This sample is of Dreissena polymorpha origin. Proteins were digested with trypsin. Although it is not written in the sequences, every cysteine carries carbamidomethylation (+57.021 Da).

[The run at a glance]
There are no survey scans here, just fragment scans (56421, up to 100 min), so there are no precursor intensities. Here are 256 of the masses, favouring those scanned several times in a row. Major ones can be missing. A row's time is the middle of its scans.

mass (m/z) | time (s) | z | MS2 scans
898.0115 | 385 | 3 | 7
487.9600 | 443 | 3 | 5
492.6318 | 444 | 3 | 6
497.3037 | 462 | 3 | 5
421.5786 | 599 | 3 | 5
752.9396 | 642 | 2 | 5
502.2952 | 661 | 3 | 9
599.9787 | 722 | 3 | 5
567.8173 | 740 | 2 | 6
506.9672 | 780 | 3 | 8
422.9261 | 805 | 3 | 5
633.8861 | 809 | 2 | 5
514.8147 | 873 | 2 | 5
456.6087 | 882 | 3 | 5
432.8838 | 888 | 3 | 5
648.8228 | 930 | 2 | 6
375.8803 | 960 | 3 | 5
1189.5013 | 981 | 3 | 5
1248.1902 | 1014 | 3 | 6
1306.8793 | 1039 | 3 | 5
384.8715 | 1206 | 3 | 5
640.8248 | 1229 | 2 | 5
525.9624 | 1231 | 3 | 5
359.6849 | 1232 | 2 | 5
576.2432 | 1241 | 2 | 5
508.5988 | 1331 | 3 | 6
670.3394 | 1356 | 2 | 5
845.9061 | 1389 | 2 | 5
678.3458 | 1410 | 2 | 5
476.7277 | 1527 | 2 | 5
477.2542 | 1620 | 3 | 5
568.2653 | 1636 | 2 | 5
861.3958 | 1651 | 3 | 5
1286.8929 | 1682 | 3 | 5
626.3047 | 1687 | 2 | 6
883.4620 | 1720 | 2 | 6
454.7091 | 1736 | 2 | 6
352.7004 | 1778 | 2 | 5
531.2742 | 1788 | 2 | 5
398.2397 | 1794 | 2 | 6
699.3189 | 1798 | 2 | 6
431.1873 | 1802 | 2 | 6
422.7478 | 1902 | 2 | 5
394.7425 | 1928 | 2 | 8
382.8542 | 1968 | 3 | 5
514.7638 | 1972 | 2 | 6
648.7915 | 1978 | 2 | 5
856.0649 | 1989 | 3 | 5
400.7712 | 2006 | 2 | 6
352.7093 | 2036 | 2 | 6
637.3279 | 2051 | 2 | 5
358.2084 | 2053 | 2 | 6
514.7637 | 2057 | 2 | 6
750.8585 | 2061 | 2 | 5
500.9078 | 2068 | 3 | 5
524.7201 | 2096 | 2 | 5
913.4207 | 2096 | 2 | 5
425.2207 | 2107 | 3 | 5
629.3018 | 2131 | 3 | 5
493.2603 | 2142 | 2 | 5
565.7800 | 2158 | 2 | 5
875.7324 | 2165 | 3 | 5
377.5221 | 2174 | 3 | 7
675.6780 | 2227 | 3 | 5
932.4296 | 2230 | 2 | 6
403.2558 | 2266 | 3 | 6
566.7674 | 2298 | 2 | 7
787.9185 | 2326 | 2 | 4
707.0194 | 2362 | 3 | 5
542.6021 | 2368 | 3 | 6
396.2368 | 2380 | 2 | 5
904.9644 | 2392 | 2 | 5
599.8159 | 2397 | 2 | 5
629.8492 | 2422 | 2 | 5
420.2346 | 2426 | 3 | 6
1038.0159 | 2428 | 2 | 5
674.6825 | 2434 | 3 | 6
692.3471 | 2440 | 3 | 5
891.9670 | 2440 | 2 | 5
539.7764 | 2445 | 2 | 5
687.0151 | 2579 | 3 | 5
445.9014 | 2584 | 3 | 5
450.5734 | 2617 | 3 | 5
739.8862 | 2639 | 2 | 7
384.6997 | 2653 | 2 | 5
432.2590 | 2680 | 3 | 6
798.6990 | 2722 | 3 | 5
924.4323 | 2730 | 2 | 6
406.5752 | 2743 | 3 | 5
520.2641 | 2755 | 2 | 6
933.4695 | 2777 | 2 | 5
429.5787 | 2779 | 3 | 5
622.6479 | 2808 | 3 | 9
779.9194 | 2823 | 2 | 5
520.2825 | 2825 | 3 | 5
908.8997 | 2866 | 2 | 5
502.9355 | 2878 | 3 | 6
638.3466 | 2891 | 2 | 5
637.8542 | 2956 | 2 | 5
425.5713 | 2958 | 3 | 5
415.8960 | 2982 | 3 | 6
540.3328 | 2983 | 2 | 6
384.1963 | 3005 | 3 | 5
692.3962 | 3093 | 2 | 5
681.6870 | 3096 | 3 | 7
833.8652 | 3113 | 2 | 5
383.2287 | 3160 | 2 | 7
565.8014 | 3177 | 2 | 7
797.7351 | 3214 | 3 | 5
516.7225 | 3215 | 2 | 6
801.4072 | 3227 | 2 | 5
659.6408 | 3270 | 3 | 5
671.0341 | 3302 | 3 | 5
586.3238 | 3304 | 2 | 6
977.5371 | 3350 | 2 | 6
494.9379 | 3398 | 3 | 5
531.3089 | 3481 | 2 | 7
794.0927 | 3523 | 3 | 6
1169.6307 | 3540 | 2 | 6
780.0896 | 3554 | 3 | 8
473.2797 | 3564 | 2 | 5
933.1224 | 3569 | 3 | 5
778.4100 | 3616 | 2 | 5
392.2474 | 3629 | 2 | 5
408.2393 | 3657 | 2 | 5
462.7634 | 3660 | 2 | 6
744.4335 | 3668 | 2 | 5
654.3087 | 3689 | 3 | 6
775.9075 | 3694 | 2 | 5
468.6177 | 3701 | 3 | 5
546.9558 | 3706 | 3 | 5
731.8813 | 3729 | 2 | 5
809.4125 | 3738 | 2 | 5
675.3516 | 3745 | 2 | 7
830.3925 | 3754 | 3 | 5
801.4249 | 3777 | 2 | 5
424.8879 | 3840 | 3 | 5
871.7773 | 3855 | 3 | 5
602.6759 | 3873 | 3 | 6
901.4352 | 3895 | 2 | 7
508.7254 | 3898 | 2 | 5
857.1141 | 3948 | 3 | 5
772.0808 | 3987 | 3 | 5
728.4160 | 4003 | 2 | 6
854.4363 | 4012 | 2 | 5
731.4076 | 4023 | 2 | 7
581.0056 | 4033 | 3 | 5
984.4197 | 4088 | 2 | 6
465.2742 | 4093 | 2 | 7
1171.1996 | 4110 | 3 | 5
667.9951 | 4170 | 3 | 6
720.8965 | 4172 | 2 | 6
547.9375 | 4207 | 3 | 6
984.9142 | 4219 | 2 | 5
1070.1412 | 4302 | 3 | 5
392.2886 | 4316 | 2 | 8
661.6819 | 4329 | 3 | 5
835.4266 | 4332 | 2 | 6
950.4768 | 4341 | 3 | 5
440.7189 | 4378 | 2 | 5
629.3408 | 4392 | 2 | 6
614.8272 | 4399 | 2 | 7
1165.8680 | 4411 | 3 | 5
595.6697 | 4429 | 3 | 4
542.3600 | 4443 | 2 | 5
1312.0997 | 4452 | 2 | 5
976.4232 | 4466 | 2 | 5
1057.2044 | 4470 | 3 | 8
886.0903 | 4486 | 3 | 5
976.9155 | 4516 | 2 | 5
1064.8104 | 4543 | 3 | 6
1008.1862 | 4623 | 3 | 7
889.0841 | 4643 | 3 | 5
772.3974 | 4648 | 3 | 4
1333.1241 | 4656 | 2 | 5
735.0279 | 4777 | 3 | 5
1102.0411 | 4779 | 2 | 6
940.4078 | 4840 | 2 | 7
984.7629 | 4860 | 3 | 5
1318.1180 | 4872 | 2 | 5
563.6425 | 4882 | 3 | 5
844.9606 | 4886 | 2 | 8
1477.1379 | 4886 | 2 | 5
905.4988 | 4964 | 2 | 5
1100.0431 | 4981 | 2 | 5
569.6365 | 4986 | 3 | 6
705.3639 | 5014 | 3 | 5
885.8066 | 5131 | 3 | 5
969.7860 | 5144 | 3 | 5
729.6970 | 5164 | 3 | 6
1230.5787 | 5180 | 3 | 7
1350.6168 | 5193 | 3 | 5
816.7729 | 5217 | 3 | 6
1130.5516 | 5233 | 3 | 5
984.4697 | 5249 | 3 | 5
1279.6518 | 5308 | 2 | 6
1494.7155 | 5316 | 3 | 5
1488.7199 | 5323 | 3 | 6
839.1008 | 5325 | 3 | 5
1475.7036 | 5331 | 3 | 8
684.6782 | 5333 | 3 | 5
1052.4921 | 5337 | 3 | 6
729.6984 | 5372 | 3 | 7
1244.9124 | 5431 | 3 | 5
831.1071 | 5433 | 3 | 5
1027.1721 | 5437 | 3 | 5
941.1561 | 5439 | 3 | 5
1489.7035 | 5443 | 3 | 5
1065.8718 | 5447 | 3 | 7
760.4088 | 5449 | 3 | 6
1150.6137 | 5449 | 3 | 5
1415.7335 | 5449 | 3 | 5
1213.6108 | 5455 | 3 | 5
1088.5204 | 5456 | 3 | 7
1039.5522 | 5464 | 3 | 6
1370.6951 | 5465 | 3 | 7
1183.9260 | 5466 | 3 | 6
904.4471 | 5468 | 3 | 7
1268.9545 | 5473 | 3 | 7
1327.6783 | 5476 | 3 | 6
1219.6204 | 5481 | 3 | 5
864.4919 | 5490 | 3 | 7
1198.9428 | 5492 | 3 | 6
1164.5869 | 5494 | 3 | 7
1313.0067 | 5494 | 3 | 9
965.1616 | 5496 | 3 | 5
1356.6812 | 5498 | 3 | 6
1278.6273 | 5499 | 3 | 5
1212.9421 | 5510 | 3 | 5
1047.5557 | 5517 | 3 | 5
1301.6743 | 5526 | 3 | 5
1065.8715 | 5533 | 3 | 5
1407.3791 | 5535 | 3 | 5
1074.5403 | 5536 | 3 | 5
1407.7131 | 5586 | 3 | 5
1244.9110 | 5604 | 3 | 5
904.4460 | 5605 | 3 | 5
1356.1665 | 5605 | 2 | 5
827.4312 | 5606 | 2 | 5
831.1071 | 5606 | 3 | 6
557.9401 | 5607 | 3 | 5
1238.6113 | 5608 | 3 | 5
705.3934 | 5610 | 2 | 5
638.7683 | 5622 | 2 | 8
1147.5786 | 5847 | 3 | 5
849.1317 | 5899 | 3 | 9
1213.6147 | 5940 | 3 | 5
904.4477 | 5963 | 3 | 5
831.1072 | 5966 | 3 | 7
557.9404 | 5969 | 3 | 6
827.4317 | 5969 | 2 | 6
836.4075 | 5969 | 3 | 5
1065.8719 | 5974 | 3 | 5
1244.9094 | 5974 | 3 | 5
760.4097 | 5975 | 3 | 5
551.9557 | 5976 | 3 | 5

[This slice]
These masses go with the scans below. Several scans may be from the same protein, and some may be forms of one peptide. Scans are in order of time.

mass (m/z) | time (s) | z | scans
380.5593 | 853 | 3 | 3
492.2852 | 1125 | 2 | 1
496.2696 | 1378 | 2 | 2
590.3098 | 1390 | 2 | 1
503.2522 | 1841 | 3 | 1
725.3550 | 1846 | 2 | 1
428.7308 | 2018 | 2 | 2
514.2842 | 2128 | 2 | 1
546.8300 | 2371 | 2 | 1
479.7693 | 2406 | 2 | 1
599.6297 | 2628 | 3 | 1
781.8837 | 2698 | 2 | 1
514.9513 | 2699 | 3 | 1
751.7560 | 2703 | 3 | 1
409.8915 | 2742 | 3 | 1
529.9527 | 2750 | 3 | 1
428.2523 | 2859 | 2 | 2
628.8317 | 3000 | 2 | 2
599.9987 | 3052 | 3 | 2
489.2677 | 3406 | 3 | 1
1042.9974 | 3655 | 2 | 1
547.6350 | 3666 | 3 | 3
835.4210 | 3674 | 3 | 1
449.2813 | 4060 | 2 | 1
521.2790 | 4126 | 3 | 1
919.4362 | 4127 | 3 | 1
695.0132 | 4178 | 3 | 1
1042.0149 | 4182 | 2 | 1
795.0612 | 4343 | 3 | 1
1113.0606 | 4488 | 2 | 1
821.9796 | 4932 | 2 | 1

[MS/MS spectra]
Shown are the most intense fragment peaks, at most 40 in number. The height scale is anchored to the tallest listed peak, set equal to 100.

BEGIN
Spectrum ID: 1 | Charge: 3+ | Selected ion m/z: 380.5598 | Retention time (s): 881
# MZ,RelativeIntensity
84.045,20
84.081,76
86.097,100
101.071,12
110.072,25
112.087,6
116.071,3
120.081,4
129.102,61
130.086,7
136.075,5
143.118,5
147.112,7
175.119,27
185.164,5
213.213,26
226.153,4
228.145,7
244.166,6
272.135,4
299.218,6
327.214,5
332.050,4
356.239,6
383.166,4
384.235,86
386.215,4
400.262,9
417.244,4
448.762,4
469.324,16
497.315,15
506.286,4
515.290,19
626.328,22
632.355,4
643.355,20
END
Suggested sequence: RAVGLQDRPK (99%)
Annotation: 84.045 = immonium Q-NH3 | 84.081 = immonium K-NH3 | 86.097 = immonium L/I | 101.071 = immonium Q | 112.087 = immonium R-NH3 | 129.102 = y1-H2O | 130.086 = y1-NH3 | 147.112 = y1 | 226.153 = y2-H2O | 228.145 = b2 | 244.166 = y2 | 272.135 = internal DR | 299.218 = a3 | 327.214 = b3 | 356.239 = a4 | 384.235 = b4 | 400.262 = y3 | 448.762 = b8++ | 469.324 = a5 | 497.315 = b5 | 515.290 = y4 | 626.328 = y5-NH3 | 643.355 = y5

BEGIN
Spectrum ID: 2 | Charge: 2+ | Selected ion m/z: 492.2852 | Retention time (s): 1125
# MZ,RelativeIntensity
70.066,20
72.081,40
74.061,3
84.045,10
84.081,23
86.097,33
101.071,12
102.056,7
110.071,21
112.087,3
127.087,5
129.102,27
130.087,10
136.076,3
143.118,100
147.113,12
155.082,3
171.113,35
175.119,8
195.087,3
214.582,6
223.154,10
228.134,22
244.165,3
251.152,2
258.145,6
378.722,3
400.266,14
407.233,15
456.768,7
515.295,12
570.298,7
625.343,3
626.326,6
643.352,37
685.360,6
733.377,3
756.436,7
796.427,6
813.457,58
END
Compared with scan 1, this peptide measures about 156.10 Da lighter. Shared peaks include that scan's y1, y2, y3, y4 and y5. Shifted by that mass: that scan's b3 to 171.113 (b2 here), b4 to 228.134 (b3 here).
Suggested sequence: AVGLQDRPK (99%)
Annotation: 70.066 = immonium P | 72.081 = immonium V | 84.045 = immonium Q-NH3 | 84.081 = immonium K-NH3 | 86.097 = immonium L/I | 101.071 = immonium Q | 112.087 = immonium R-NH3 | 129.102 = y1-H2O | 130.087 = y1-NH3 | 143.118 = a2 | 147.113 = y1 | 171.113 = b2 | 228.134 = b3 | 244.165 = y2 | 378.722 = y6++ | 400.266 = y3 | 407.233 = y7++ | 456.768 = y8++ | 515.295 = y4 | 625.343 = y5-H2O | 626.326 = y5-NH3 | 643.352 = y5 | 756.436 = y6 | 796.427 = y7-NH3 | 813.457 = y7

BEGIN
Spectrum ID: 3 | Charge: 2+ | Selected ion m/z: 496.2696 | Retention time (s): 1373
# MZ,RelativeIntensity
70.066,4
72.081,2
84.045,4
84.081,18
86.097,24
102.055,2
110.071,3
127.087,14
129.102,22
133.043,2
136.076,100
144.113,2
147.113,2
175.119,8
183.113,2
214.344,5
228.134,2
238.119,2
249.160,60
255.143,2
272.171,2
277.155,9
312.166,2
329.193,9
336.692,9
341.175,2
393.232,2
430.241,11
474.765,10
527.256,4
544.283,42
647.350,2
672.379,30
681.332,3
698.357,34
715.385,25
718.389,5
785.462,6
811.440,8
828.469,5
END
Suggested sequence: YLK(+43.01)NTGPR (90%)
Annotation: 70.066 = immonium P | 86.097 = immonium L/I | 136.076 = immonium Y | 175.119 = y1 | 249.160 = a2 | 255.143 = y2-NH3 | 272.171 = y2 | 277.155 = b2 | 312.166 = y3-NH3 | 329.193 = y3 | 430.241 = y4 | 527.256 = y5-NH3 | 544.283 = y5 | 698.357 = y6-NH3 | 715.385 = y6 | 811.440 = y7-NH3 | 828.469 = y7

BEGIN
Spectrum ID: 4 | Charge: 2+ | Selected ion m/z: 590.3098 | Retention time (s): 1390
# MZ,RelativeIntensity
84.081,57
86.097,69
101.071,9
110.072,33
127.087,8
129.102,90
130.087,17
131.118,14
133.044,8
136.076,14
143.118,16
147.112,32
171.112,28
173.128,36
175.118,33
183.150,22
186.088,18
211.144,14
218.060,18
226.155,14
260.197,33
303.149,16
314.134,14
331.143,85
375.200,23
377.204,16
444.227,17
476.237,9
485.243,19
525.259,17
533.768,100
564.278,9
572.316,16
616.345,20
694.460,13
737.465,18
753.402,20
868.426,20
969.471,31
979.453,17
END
Suggested sequence: LPTDHLQNGGK (99%)
Annotation: 84.081 = immonium K-NH3 | 86.097 = immonium L/I | 101.071 = immonium Q | 110.072 = immonium H | 129.102 = y1-H2O | 130.087 = y1-NH3 | 147.112 = y1 | 183.150 = a2 | 211.144 = b2 | 314.134 = internal PTD | 375.200 = y4 | 377.204 = y7++ | 476.237 = y9-H2O++ | 485.243 = y9++ | 525.259 = y10-NH3++ | 533.768 = y10++ | 564.278 = b5 | 616.345 = y6 | 753.402 = y7 | 868.426 = y8 | 969.471 = y9

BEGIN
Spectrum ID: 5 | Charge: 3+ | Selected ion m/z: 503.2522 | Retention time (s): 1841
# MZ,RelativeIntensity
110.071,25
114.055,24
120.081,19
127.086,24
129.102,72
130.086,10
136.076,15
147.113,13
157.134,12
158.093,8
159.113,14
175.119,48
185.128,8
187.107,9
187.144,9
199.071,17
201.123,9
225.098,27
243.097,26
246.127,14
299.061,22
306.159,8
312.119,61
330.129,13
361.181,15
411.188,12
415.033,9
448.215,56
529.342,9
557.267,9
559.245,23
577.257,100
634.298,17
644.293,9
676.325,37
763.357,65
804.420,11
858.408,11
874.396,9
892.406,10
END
Suggested sequence: SHIAIQDVSHNMR (90%)
Annotation: 110.071 = immonium H | 158.093 = y1-NH3 | 175.119 = y1 | 225.098 = b2 | 306.159 = y2 | 557.267 = y4 | 644.293 = y5

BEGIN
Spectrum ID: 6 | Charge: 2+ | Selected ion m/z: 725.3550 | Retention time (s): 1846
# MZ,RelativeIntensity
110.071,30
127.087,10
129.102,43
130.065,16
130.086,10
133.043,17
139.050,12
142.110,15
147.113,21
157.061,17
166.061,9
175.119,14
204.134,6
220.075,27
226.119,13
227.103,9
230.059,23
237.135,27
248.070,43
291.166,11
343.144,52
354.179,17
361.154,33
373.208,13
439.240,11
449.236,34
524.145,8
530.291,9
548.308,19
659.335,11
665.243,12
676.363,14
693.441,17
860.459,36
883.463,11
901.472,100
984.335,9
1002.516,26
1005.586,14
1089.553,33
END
Suggested sequence: CSLSTPQQVGTSGK (99%)
Annotation: 129.102 = y1-H2O | 130.086 = y1-NH3 | 133.043 = a1 | 147.113 = y1 | 204.134 = y2 | 220.075 = a2 | 226.119 = internal PQ | 230.059 = b2-H2O | 248.070 = b2 | 291.166 = y3 | 343.144 = b3-H2O | 354.179 = internal PQQ | 361.154 = b3 | 449.236 = y5 | 530.291 = y6-H2O | 548.308 = y6 | 659.335 = y7-NH3 | 676.363 = y7 | 883.463 = y9-H2O | 901.472 = y9 | 1002.516 = y10 | 1089.553 = y11

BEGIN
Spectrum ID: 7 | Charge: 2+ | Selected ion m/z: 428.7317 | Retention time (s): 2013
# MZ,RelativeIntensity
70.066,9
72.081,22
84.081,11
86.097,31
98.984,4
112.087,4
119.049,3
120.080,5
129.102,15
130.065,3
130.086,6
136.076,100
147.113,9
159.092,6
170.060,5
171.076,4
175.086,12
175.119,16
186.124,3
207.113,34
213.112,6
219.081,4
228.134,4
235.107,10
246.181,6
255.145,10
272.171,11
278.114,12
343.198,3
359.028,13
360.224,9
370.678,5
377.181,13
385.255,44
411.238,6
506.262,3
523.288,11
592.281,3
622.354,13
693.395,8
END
Suggested sequence: YAVYNVK (99%)
Annotation: 72.081 = immonium V | 84.081 = immonium K-NH3 | 129.102 = y1-H2O | 130.086 = y1-NH3 | 136.076 = immonium Y | 147.113 = y1 | 207.113 = a2 | 235.107 = b2 | 246.181 = y2 | 278.114 = internal YN | 343.198 = y3-NH3 | 360.224 = y3 | 377.181 = internal VYN | 506.262 = y4-NH3 | 523.288 = y4 | 622.354 = y5 | 693.395 = y6

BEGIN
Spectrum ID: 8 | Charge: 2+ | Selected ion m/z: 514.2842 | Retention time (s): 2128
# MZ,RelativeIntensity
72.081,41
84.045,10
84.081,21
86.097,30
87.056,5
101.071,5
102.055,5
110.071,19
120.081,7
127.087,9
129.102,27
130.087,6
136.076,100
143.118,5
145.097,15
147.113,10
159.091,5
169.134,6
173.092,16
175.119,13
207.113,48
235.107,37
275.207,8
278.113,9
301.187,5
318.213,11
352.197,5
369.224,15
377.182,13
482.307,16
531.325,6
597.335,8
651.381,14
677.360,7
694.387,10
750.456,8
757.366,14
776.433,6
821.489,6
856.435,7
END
Suggested sequence: none found

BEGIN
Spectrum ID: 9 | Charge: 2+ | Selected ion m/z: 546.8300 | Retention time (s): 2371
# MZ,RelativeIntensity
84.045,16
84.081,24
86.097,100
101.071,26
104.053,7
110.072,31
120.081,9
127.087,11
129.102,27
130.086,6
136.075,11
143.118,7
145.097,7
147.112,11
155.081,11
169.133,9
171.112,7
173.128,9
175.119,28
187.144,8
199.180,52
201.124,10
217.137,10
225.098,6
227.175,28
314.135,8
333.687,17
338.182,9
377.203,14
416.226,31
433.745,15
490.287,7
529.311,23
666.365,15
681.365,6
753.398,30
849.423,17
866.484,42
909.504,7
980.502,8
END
Suggested sequence: IILSHLGPSR (99%)
Annotation: 86.097 = immonium L/I | 110.072 = immonium H | 127.087 = internal GP-CO | 143.118 = internal LG-CO | 155.081 = internal GP | 171.112 = internal LG | 173.128 = internal LS-CO | 175.119 = y1 | 199.180 = a2 | 201.124 = internal LS | 225.098 = internal SH | 227.175 = b2 | 333.687 = y6++ | 338.182 = internal LSH | 377.203 = y7++ | 416.226 = y4 | 433.745 = y8++ | 490.287 = y9++ | 529.311 = y5 | 666.365 = y6 | 753.398 = y7 | 866.484 = y8

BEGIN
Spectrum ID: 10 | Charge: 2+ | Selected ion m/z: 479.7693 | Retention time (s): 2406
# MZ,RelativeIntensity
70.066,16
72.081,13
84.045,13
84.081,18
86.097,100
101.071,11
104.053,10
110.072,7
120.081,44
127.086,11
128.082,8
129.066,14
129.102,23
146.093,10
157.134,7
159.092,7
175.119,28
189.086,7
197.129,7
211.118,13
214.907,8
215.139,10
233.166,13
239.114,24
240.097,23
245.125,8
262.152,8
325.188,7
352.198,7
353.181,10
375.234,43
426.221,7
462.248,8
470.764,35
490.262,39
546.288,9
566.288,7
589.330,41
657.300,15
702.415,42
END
Suggested sequence: QQIVDLSR (99%)
Annotation: 72.081 = immonium V | 84.045 = immonium Q-NH3 | 86.097 = immonium L/I | 101.071 = a1 | 175.119 = y1 | 239.114 = b2-H2O | 240.097 = b2-NH3 | 245.125 = y2-NH3 | 262.152 = y2 | 352.198 = b3-H2O | 353.181 = b3-NH3 | 375.234 = y3 | 470.764 = precursor-H2O++ | 490.262 = y4 | 566.288 = b5-H2O | 589.330 = y5 | 702.415 = y6

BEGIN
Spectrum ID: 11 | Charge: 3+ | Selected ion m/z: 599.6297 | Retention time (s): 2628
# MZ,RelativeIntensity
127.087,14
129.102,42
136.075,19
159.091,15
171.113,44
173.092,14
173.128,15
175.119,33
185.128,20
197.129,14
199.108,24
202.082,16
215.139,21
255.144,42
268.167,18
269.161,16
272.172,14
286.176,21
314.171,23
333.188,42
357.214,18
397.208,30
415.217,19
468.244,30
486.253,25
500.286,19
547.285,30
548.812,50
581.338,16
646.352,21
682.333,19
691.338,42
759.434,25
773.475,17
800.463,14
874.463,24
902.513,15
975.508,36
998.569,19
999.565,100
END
Suggested sequence: GGSLTPGDHTDLVVDSAR (99%)
Annotation: 175.119 = y1 | 202.082 = b3 | 314.171 = internal VVD | 333.188 = y3 | 547.285 = y5 | 646.352 = y6 | 682.333 = y13-H2O++ | 691.338 = y13++ | 759.434 = y7 | 874.463 = y8 | 975.508 = y9

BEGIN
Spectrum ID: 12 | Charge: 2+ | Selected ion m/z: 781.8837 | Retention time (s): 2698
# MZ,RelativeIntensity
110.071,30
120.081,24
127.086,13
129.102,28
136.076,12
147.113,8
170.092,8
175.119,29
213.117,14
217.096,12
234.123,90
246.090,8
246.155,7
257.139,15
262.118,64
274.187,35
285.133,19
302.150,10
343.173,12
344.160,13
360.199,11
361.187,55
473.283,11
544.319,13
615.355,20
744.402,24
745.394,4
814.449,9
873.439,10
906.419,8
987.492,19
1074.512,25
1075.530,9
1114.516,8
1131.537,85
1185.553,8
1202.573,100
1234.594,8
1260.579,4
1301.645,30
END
Suggested sequence: NFVAGSNEEAALNAR (99%)
Annotation: 120.081 = immonium F | 175.119 = y1 | 234.123 = a2 | 246.155 = y2 | 262.118 = b2 | 343.173 = b3-H2O | 344.160 = b3-NH3 | 360.199 = y3 | 361.187 = b3 | 473.283 = y4 | 544.319 = y5 | 615.355 = y6 | 744.402 = y7 | 873.439 = y8 | 987.492 = y9 | 1074.512 = y10 | 1114.516 = y11-NH3 | 1131.537 = y11 | 1185.553 = b12-H2O | 1202.573 = y12 | 1301.645 = y13

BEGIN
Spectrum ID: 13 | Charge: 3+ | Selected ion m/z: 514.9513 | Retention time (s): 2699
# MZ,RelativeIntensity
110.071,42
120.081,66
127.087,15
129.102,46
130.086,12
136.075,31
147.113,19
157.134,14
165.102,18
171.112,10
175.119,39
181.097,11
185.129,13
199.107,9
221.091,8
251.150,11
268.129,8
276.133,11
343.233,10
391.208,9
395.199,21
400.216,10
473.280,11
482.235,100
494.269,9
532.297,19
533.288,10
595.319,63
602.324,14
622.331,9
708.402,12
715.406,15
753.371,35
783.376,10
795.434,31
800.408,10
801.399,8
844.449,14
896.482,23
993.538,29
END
Suggested sequence: not identified

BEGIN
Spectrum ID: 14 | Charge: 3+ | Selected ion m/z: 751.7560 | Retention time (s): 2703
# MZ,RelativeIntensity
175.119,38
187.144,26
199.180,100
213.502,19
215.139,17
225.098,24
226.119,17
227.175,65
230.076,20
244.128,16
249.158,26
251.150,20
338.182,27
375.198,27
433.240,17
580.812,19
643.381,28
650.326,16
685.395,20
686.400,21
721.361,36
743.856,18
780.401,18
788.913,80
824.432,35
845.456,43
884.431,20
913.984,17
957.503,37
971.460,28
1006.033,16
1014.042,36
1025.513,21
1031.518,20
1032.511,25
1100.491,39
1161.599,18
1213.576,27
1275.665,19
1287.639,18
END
Compared with scan 9, the neutral mass is about 1160.60 Da heavier. Shared peaks include scan 9's b2. Shifted by that mass, divided by the ion's charge: scan 9's y6++ to 913.984 (y17++ here), y7++ to 957.503 (y18++ here), y8++ to 1014.042 (y19++ here).
Suggested sequence: IILSHLGPSRLPTDHLQNGGK (90%)
Annotation: 199.180 = a2 | 225.098 = internal SH | 227.175 = b2 | 244.128 = y3-NH3 | 251.150 = internal HL | 338.182 = internal LSH | 375.198 = y4 | 780.401 = y15-NH3++ | 788.913 = y15++ | 845.456 = y16++ | 913.984 = y17++ | 957.503 = y18++ | 1014.042 = y19++ | 1161.599 = y11-H2O

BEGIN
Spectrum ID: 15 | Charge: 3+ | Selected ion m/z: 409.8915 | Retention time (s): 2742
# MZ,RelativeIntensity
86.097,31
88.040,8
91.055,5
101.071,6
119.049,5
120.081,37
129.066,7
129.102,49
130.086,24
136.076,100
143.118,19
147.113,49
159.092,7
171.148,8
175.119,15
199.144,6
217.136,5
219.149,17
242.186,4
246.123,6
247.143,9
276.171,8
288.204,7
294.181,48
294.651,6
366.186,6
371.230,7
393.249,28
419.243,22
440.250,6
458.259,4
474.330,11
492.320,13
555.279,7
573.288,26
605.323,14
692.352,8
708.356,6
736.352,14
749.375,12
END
Suggested sequence: KLESDYVVFK (99%)
Annotation: 86.097 = immonium L/I | 88.040 = immonium D | 120.081 = immonium F | 129.102 = y1-H2O | 130.086 = y1-NH3 | 136.076 = immonium Y | 147.113 = y1 | 171.148 = internal VV-CO | 199.144 = internal VV | 219.149 = internal VF-CO | 242.186 = b2 | 247.143 = internal VF | 276.171 = y2-H2O | 294.181 = y2 | 371.230 = b3 | 393.249 = y3 | 440.250 = b4-H2O | 458.259 = b4 | 492.320 = y4 | 555.279 = b5-H2O | 573.288 = b5 | 708.356 = a6 | 736.352 = b6

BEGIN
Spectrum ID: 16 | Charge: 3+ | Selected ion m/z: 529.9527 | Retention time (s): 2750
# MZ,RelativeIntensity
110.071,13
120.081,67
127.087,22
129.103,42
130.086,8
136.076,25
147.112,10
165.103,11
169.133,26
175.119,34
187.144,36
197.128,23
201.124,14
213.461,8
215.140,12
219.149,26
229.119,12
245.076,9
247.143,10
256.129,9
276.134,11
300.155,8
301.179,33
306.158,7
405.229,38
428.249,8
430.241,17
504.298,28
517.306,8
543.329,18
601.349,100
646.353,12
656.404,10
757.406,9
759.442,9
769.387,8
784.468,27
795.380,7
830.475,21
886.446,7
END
Suggested sequence: TLKEAVDETPVVMR (99%)
Annotation: 175.119 = y1 | 187.144 = a2 | 197.128 = b2-H2O | 215.140 = b2 | 245.076 = internal DE | 301.179 = y5++ | 306.158 = y2 | 405.229 = y3 | 428.249 = internal KEAV | 504.298 = y4 | 601.349 = y5 | 757.406 = b7 | 886.446 = b8
Likely interfering peptide: VEALEASLAR, 2+, precursor 529.80. Ions: 229.119 = b2 | 300.155 = b3 | 517.306 = y5 | 646.353 = y6 | 759.442 = y7 | 830.475 = y8

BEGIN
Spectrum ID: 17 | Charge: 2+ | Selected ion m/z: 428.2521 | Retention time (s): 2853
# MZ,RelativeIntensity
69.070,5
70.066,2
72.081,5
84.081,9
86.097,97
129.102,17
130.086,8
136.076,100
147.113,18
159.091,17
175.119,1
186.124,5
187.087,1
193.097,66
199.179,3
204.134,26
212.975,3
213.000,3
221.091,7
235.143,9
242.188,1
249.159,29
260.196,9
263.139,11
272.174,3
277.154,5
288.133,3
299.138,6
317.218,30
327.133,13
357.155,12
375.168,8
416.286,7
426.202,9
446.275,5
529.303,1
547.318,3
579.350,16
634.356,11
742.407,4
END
Suggested sequence: IYYVIGK (99%)
Annotation: 72.081 = immonium V | 84.081 = immonium K-NH3 | 86.097 = immonium L/I | 129.102 = y1-H2O | 130.086 = y1-NH3 | 136.076 = immonium Y | 147.113 = y1 | 186.124 = y2-H2O | 204.134 = y2 | 235.143 = internal YV-CO | 249.159 = a2 | 263.139 = internal YV | 277.154 = b2 | 299.138 = internal YY-CO | 317.218 = y3 | 327.133 = internal YY | 416.286 = y4 | 426.202 = internal YYV | 579.350 = y5 | 634.356 = b5-H2O | 742.407 = y6

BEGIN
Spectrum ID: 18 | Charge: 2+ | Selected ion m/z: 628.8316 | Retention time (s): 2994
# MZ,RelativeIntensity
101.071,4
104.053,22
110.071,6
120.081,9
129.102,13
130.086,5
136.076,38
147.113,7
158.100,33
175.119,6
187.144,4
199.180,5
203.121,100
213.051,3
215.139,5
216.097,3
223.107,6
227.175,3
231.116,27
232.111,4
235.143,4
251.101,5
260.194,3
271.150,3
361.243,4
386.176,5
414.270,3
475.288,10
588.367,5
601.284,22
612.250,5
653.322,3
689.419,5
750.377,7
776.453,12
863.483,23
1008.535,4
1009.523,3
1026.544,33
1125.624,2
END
Suggested sequence: MVYSSTLNTLK (99%)
Annotation: 104.053 = immonium M | 129.102 = y1-H2O | 130.086 = y1-NH3 | 136.076 = immonium Y | 147.113 = y1 | 187.144 = internal TL-CO | 203.121 = a2 | 215.139 = internal TL | 216.097 = internal NT | 223.107 = internal YS-CO | 231.116 = b2 | 251.101 = internal YS | 260.194 = y2 | 361.243 = y3 | 475.288 = y4 | 588.367 = y5 | 689.419 = y6 | 776.453 = y7 | 863.483 = y8 | 1008.535 = y9-H2O | 1009.523 = y9-NH3 | 1026.544 = y9 | 1125.624 = y10

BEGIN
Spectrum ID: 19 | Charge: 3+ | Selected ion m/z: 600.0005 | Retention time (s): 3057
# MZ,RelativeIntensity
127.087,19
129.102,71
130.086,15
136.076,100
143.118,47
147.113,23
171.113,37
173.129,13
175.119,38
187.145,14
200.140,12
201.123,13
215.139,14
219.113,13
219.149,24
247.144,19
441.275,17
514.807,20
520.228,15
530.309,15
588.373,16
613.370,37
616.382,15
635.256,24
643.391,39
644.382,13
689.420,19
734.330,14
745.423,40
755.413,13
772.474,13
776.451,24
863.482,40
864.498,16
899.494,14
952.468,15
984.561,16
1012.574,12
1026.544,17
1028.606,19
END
Suggested sequence: IK(+43.01)EKMVYSSTLNTLK (15%); alternatively IKEK(+43.01)MVYSSTLNTLK (15%); alternatively (+43.01)-IKEKMVYSSTLNTLK (5%); alternatively other (65%)
The fragments leave the site open.
Annotation (best match): 129.102 = y1-H2O | 130.086 = y1-NH3 | 136.076 = immonium Y | 147.113 = y1 | 588.373 = y5 | 689.420 = y6 | 755.413 = b6-NH3 | 776.451 = y7 | 863.482 = y8 | 899.494 = precursor++ | 1026.544 = y9

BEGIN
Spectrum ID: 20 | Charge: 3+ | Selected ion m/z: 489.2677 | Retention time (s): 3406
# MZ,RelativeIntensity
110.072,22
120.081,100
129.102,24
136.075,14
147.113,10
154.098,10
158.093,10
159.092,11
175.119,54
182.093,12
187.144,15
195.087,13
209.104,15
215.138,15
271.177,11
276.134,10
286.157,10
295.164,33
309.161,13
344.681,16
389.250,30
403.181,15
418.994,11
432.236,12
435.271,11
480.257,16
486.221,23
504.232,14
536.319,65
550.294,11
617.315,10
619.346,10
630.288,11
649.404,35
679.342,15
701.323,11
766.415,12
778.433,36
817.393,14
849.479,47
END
Suggested sequence: AHGHTLAEIFTLR (99%)
Annotation: 110.072 = immonium H | 120.081 = immonium F | 158.093 = y1-NH3 | 175.119 = y1 | 187.144 = internal TL-CO | 195.087 = internal HG | 209.104 = b2 | 215.138 = internal TL | 271.177 = y2-NH3 | 309.161 = b6++ | 344.681 = b7++ | 389.250 = y3 | 403.181 = b4 | 486.221 = b5-H2O | 504.232 = b5 | 536.319 = y4 | 617.315 = b6 | 649.404 = y5 | 778.433 = y6 | 817.393 = b8 | 849.479 = y7

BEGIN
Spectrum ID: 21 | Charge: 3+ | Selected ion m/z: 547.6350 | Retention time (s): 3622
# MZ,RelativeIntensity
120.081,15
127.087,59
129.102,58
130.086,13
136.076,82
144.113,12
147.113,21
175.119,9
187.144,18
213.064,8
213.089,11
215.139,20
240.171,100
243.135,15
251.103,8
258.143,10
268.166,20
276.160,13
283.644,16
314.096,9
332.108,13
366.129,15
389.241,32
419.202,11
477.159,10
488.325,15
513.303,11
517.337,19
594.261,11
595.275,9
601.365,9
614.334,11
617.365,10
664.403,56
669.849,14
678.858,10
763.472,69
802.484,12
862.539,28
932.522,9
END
Suggested sequence: K(+43.01)LESDYVVFKIEK (85%); alternatively other (15%)
Annotation: 120.081 = immonium F | 129.102 = y1-H2O | 130.086 = y1-NH3 | 136.076 = immonium Y | 144.113 = a1 | 147.113 = y1 | 215.139 = internal LE-CO | 243.135 = internal LE | 258.143 = y2-H2O | 268.166 = b2-NH3 | 276.160 = y2 | 314.096 = internal ESD-H2O | 332.108 = internal ESD | 366.129 = internal SDY | 389.241 = y3 | 488.325 = internal VFKI | 513.303 = y8++ | 517.337 = y4 | 614.334 = y10++ | 664.403 = y5 | 669.849 = y11-H2O++ | 678.858 = y11++ | 763.472 = y6 | 862.539 = y7

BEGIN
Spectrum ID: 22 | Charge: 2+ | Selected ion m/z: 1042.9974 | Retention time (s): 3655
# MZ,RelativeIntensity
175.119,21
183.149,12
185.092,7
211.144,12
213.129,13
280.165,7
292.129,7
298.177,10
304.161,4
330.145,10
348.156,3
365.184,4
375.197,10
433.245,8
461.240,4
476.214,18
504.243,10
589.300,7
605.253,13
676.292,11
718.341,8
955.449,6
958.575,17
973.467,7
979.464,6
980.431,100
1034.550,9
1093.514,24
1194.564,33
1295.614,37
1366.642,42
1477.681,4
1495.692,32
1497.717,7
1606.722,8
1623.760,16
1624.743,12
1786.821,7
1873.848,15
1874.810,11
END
Suggested sequence: LPSYQEATTLPSYEEAER at M+1 (99%)
Annotation: 175.119 = y1 | 183.149 = a2 | 185.092 = internal PS | 211.144 = b2 | 280.165 = b3-H2O | 292.129 = internal YQ | 298.177 = b3 | 304.161 = y2 | 330.145 = internal PSY-H2O | 348.156 = internal PSY | 375.197 = y3 | 433.245 = a4 | 461.240 = b4 | 476.214 = internal PSYQ | 504.243 = y4 | 589.300 = b5 | 605.253 = internal PSYQE | 676.292 = internal PSYQEA | 718.341 = b6 | 973.467 = b9-H2O | 980.431 = y8 | 1093.514 = y9 | 1194.564 = y10 | 1295.614 = y11 | 1366.642 = y12 | 1477.681 = y13-H2O | 1495.692 = y13 | 1606.722 = y14-NH3 | 1623.760 = y14 | 1786.821 = y15 | 1873.848 = y16

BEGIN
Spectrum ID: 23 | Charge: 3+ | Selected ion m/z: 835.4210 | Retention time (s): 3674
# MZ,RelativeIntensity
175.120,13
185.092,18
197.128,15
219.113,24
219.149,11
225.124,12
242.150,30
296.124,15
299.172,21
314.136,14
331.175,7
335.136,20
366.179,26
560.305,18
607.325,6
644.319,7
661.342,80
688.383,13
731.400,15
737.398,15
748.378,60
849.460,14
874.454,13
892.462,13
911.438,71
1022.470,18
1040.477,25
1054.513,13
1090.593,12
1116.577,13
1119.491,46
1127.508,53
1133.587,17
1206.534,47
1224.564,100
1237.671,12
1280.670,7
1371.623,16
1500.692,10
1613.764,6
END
Suggested sequence: IQGVGQHK(+43.01)IEFPSEYSPNRFQ (90%)
Annotation: 185.092 = internal PS | 225.124 = b2-NH3 | 242.150 = b2 | 296.124 = internal PSE-H2O | 299.172 = b3 | 314.136 = internal PSE | 331.175 = y5++ | 366.179 = y6-NH3++ | 644.319 = y5-NH3 | 661.342 = y5 | 748.378 = y6 | 874.454 = b8-NH3 | 911.438 = y7 | 1022.470 = y8-H2O | 1040.477 = y8 | 1116.577 = b10-NH3 | 1127.508 = y9 | 1133.587 = b10 | 1206.534 = y10-H2O | 1224.564 = y10 | 1280.670 = b11 | 1371.623 = y11 | 1500.692 = y12 | 1613.764 = y13

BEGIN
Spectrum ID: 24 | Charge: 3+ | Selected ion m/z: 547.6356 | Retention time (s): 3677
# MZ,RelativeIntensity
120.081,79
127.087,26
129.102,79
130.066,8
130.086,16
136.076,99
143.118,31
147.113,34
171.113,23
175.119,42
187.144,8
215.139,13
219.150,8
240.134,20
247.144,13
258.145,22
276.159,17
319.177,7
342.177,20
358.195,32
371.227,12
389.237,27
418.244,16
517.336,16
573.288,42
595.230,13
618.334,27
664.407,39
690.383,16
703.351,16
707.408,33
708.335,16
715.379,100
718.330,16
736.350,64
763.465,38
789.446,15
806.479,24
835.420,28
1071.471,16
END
The same precursor as scan 21. A modification may sit on another residue here, which would move the fragments between the two sites. The peaks in common include that scan's y1, y2 and y3.
Suggested sequence: KLESDYVVFK(+43.01)IEK (80%); alternatively other (20%)
Annotation: 120.081 = immonium F | 129.102 = y1-H2O | 130.066 = y2-NH3++ | 130.086 = y1-NH3 | 136.076 = immonium Y | 147.113 = y1 | 219.150 = internal VF-CO | 247.144 = internal VF | 258.145 = y2-H2O | 276.159 = y2 | 319.177 = internal FK(+43.01) | 371.227 = b3 | 389.237 = y3 | 418.244 = internal VFK(+43.01) | 573.288 = b5 | 690.383 = y5-NH3 | 707.408 = y5 | 736.350 = b6 | 789.446 = y6-NH3 | 806.479 = y6 | 835.420 = b7

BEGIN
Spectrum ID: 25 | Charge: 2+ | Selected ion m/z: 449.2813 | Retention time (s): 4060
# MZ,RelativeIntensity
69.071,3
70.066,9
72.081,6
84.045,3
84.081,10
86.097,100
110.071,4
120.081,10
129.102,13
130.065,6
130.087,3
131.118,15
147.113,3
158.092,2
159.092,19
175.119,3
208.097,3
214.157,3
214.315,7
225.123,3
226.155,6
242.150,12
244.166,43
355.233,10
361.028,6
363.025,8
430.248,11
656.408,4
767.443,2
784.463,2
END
Suggested sequence: IQLLWPK (99%)
Annotation: 70.066 = immonium P | 84.045 = immonium Q-NH3 | 84.081 = immonium K-NH3 | 86.097 = immonium L/I | 129.102 = y1-H2O | 130.087 = y1-NH3 | 147.113 = y1 | 159.092 = immonium W | 214.157 = a2 | 225.123 = b2-NH3 | 226.155 = y2-H2O | 242.150 = b2 | 244.166 = y2 | 355.233 = b3 | 430.248 = y3 | 656.408 = y5 | 767.443 = y6-NH3 | 784.463 = y6

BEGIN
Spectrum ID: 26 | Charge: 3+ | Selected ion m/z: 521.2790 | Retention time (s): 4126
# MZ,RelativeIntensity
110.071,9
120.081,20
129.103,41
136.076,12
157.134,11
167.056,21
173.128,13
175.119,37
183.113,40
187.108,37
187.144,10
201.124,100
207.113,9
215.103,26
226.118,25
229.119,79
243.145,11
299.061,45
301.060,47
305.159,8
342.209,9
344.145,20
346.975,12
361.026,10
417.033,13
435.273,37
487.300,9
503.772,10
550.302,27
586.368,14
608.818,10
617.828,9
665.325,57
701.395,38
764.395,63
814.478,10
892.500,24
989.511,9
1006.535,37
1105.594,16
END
Suggested sequence: LDVEVNKVDDLFR (99%)
Annotation: 120.081 = immonium F | 175.119 = y1 | 187.108 = internal DV-CO | 201.124 = a2 | 215.103 = internal DV | 229.119 = b2 | 243.145 = internal NK | 305.159 = y2-NH3 | 344.145 = internal DVE | 435.273 = y3 | 503.772 = y8++ | 550.302 = y4 | 608.818 = y10-H2O++ | 617.828 = y10++ | 665.325 = y5 | 764.395 = y6 | 892.500 = y7 | 989.511 = y8-NH3 | 1006.535 = y8 | 1105.594 = y9

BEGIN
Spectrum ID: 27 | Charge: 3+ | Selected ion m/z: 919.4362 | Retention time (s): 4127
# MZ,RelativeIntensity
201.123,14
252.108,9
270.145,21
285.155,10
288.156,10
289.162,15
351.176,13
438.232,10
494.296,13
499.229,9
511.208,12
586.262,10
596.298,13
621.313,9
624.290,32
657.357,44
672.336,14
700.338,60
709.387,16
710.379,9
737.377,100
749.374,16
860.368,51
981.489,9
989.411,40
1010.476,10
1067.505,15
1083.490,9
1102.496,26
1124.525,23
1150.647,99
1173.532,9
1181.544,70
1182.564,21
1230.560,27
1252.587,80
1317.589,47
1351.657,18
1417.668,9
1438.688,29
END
Suggested sequence: HNVCLIPFGGGTSVSGALECPANENR (99%)
Annotation: 252.108 = b2 | 270.145 = internal TSV-H2O | 288.156 = internal TSV | 289.162 = y2 | 351.176 = b3 | 511.208 = b4 | 586.262 = y5-NH3 | 596.298 = a5 | 624.290 = b5 | 700.338 = y6 | 737.377 = b6 | 860.368 = y7 | 981.489 = b8 | 989.411 = y8 | 1102.496 = y9 | 1173.532 = y10 | 1230.560 = y11 | 1317.589 = y12

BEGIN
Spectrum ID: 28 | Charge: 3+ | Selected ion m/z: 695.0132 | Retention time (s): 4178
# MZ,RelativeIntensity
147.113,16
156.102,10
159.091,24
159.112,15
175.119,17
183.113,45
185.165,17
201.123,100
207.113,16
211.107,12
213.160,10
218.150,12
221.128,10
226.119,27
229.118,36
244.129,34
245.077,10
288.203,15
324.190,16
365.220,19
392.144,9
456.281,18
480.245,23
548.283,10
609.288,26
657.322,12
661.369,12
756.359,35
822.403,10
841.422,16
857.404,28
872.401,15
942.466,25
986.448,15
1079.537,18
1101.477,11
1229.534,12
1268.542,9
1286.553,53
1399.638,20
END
Suggested sequence: EVIVDKIGGADETFEDFAK (99%)
Annotation: 147.113 = y1 | 183.113 = y3++ | 185.165 = internal VI-CO | 201.123 = a2 | 211.107 = b2-H2O | 213.160 = internal VI | 218.150 = y2 | 229.118 = b2 | 244.129 = internal DK | 245.077 = internal DE | 324.190 = b3-H2O | 365.220 = y3 | 392.144 = internal FED | 456.281 = internal IVDK | 480.245 = y4 | 609.288 = y5 | 756.359 = y6 | 857.404 = y7 | 986.448 = y8 | 1101.477 = y9 | 1229.534 = y11 | 1268.542 = y12-H2O | 1286.553 = y12 | 1399.638 = y13

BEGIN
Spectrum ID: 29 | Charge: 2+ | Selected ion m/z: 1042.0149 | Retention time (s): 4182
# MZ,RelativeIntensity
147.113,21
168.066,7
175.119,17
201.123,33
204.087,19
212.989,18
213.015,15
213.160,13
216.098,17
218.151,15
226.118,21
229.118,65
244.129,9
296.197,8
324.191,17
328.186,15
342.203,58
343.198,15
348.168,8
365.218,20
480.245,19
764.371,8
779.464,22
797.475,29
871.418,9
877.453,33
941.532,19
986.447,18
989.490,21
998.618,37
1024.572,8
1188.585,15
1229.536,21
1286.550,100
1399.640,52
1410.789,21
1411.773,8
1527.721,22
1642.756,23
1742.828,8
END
Same neutral mass as scan 28, in a different charge state and at about the same time. The peaks in common include that scan's y1, y2, y3, y4, y8, y11, y12 and y13.
Suggested sequence: EVIVDKIGGADETFEDFAK (99%)
Annotation: 147.113 = y1 | 201.123 = a2 | 213.160 = internal VI | 218.151 = y2 | 229.118 = b2 | 244.129 = internal DK | 324.191 = b3-H2O | 328.186 = internal IVD | 342.203 = b3 | 343.198 = internal VDK | 365.218 = y3 | 480.245 = y4 | 764.371 = y14++ | 779.464 = b7-H2O | 797.475 = b7 | 871.418 = y16++ | 986.447 = y8 | 1229.536 = y11 | 1286.550 = y12 | 1399.640 = y13 | 1527.721 = y14 | 1642.756 = y15

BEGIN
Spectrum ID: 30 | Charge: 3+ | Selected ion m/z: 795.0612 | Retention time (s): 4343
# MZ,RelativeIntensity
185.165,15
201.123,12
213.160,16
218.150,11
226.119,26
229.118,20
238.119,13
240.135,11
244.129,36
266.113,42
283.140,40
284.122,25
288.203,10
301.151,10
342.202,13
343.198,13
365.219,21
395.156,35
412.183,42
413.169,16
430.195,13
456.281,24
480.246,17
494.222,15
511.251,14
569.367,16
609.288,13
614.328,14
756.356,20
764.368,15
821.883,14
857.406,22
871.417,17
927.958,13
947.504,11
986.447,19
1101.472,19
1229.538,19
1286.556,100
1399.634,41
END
Against scan 28, the neutral mass is about 300.14 Da heavier. Shared peaks include that scan's y5, y6, y7, y8, y9, y11, y12 and y13.
Suggested sequence: EK(+43.01)EVIVDKIGGADETFEDFAK (90%)
Annotation: 185.165 = internal VI-CO | 201.123 = y2-NH3 | 213.160 = internal VI | 218.150 = y2 | 229.118 = internal EV | 244.129 = internal DK | 283.140 = b2-H2O | 284.122 = b2-NH3 | 301.151 = b2 | 342.202 = internal EVI | 343.198 = internal VDK | 365.219 = y3 | 412.183 = b3-H2O | 413.169 = b3-NH3 | 430.195 = b3 | 456.281 = internal IVDK | 480.246 = y4 | 511.251 = b4-H2O | 609.288 = y5 | 756.356 = y6 | 764.368 = y14++ | 821.883 = y15++ | 857.406 = y7 | 871.417 = y16++ | 927.958 = y17++ | 986.447 = y8 | 1101.472 = y9 | 1229.538 = y11 | 1286.556 = y12 | 1399.634 = y13

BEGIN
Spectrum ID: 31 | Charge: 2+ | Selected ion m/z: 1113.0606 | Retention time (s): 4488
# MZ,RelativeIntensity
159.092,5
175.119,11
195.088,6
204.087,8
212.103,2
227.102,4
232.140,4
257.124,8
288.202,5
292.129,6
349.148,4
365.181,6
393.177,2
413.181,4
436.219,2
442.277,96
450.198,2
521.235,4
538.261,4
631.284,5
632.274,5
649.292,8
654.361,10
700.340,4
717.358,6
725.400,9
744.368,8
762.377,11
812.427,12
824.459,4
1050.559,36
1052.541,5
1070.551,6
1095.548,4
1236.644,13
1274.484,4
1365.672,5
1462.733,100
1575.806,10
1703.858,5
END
Suggested sequence: ATGYQQLPEWPEVAPDPAVR at M+1 (99%)
Annotation: 159.092 = immonium W | 175.119 = y1 | 212.103 = b3-H2O | 227.102 = internal PE | 257.124 = internal QQ | 292.129 = internal YQ | 349.148 = internal GYQ | 365.181 = a4 | 393.177 = b4 | 413.181 = internal PEW | 442.277 = y4 | 450.198 = internal TGYQ | 521.235 = b5 | 631.284 = b6-H2O | 632.274 = b6-NH3 | 649.292 = b6 | 654.361 = y6 | 725.400 = y7 | 744.368 = b7-H2O | 762.377 = b7 | 824.459 = y8 | 1050.559 = y10 | 1236.644 = y11 | 1365.672 = y12 | 1462.733 = y13 | 1575.806 = y14 | 1703.858 = y15

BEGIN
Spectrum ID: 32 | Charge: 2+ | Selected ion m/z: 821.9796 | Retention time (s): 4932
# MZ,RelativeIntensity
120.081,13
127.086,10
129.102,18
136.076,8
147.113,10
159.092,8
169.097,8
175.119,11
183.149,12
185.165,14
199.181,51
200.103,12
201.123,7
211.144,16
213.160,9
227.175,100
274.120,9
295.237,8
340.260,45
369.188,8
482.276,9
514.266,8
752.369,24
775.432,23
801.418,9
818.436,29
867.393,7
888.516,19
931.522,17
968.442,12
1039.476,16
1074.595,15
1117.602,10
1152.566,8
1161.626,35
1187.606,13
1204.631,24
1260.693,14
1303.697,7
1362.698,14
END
Suggested sequence: LLLVSWISDNAK(+43.01)IK (85%); alternatively other (15%)
Annotation: 129.102 = y1-H2O | 147.113 = y1 | 159.092 = immonium W | 185.165 = internal LV-CO | 199.181 = a2 | 201.123 = internal IS | 213.160 = internal LV | 227.175 = b2 | 274.120 = internal SW | 340.260 = b3 | 818.436 = y7 | 931.522 = y8 | 1117.602 = y9 | 1187.606 = y10-NH3 | 1204.631 = y10 | 1303.697 = y11

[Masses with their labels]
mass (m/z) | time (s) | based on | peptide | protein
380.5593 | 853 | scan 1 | RAVGLQDRPK | Uncharacterized protein (A0A9D4LUP3)
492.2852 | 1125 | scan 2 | AVGLQDRPK | Uncharacterized protein (A0A9D4LUP3)
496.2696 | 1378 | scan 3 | YLK(+43.01)NTGPR | ADF-H domain-containing protein (A0A9D4R1D6)
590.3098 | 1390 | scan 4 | LPTDHLQNGGK | Sulfotransferase domain-containing protein (A0A9D4J975)
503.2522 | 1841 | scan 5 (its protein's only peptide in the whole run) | SHIAIQDVSHNMR | Biogenesis of lysosome-related organelles complex 1 subunit 3 (A0A9D4D4V2) (rests on one peptide)
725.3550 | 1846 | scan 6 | CSLSTPQQVGTSGK | Sulfotransferase domain-containing protein (A0A9D4J975)
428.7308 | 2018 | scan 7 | YAVYNVK | ADF-H domain-containing protein (A0A9D4R1D6)
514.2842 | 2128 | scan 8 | no label | -
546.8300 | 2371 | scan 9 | IILSHLGPSR | Sulfotransferase domain-containing protein (A0A9D4J975)
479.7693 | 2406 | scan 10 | QQIVDLSR | Uncharacterized protein (A0A9D4LUP3)
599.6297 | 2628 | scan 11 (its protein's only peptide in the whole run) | GGSLTPGDHTDLVVDSAR | Uncharacterized protein (A0A9D4QJZ5) (rests on one peptide)
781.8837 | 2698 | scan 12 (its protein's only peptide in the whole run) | NFVAGSNEEAALNAR | Uncharacterized protein (A0A9D4KDX7) (rests on one peptide)
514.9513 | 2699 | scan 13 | no label | -
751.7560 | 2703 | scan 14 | IILSHLGPSRLPTDHLQNGGK | Sulfotransferase domain-containing protein (A0A9D4J975)
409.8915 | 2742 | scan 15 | KLESDYVVFK | ADF-H domain-containing protein (A0A9D4R1D6)
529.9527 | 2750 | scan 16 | TLKEAVDETPVVMR | Uncharacterized protein (A0A9D4LUP3)
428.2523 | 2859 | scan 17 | IYYVIGK | Uncharacterized protein (A0A9D4DMR7)
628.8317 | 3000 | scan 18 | MVYSSTLNTLK | ADF-H domain-containing protein (A0A9D4R1D6)
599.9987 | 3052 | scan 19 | IK(+43.01)EKMVYSSTLNTLK (only a guess) | ADF-H domain-containing protein (A0A9D4R1D6), if the peptide is right
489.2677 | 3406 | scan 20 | AHGHTLAEIFTLR | Alkylglycerone-phosphate synthase (A0A9D4BQ83)
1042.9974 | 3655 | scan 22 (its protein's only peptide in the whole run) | LPSYQEATTLPSYEEAER at M+1 | Uncharacterized protein (A0A9D4K3S7) (rests on one peptide)
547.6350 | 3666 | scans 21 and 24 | K(+43.01)LESDYVVFKIEK | ADF-H domain-containing protein (A0A9D4R1D6)
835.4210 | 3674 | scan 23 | IQGVGQHK(+43.01)IEFPSEYSPNRFQ | Signal peptidase complex subunit 3 (A0A9D4KNK7)
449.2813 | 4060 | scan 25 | IQLLWPK | Uncharacterized protein (A0A9D4K7V7)
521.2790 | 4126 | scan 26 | LDVEVNKVDDLFR | SUEL-type lectin domain-containing protein (A0A9D4L9P8)
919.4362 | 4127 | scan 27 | HNVCLIPFGGGTSVSGALECPANENR | Alkylglycerone-phosphate synthase (A0A9D4BQ83)
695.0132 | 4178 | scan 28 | EVIVDKIGGADETFEDFAK | ADF-H domain-containing protein (A0A9D4R1D6)
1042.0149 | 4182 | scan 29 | EVIVDKIGGADETFEDFAK | ADF-H domain-containing protein (A0A9D4R1D6)
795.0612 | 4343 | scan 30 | EK(+43.01)EVIVDKIGGADETFEDFAK | ADF-H domain-containing protein (A0A9D4R1D6)
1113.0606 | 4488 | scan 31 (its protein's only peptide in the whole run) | ATGYQQLPEWPEVAPDPAVR at M+1 | AP-3 complex subunit beta (A0A9D4DQQ3) (rests on one peptide)
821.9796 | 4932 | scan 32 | LLLVSWISDNAK(+43.01)IK | ADF-H domain-containing protein (A0A9D4R1D6)

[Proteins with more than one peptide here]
- Scans 1, 2, 10 and 16: 4 peptides of Uncharacterized protein (DPMN_027131, A0A9D4LUP3). These scans cover residues 14-21, 50-63 and 82-91 of its 253 residues.
- Scans 3, 7, 15, 18, 21, 28, 29, 30 and 32: 8 peptides of ADF-H domain-containing protein (DPMN_093834, A0A9D4R1D6). These scans cover residues 23-71, 78-91 and 94-104 of its 132 residues. Scans 19 and 24 may belong here too.
- Scans 4, 6, 9 and 14: 4 peptides of Sulfotransferase domain-containing protein (DPMN_154542, A0A9D4J975). These scans cover residues 105-125 and 231-244 of its 286 residues.
- Scans 20 and 27: 2 peptides of Alkylglycerone-phosphate synthase (DPMN_078124, A0A9D4BQ83). These scans cover residues 127-139 and 169-194 of its 619 residues.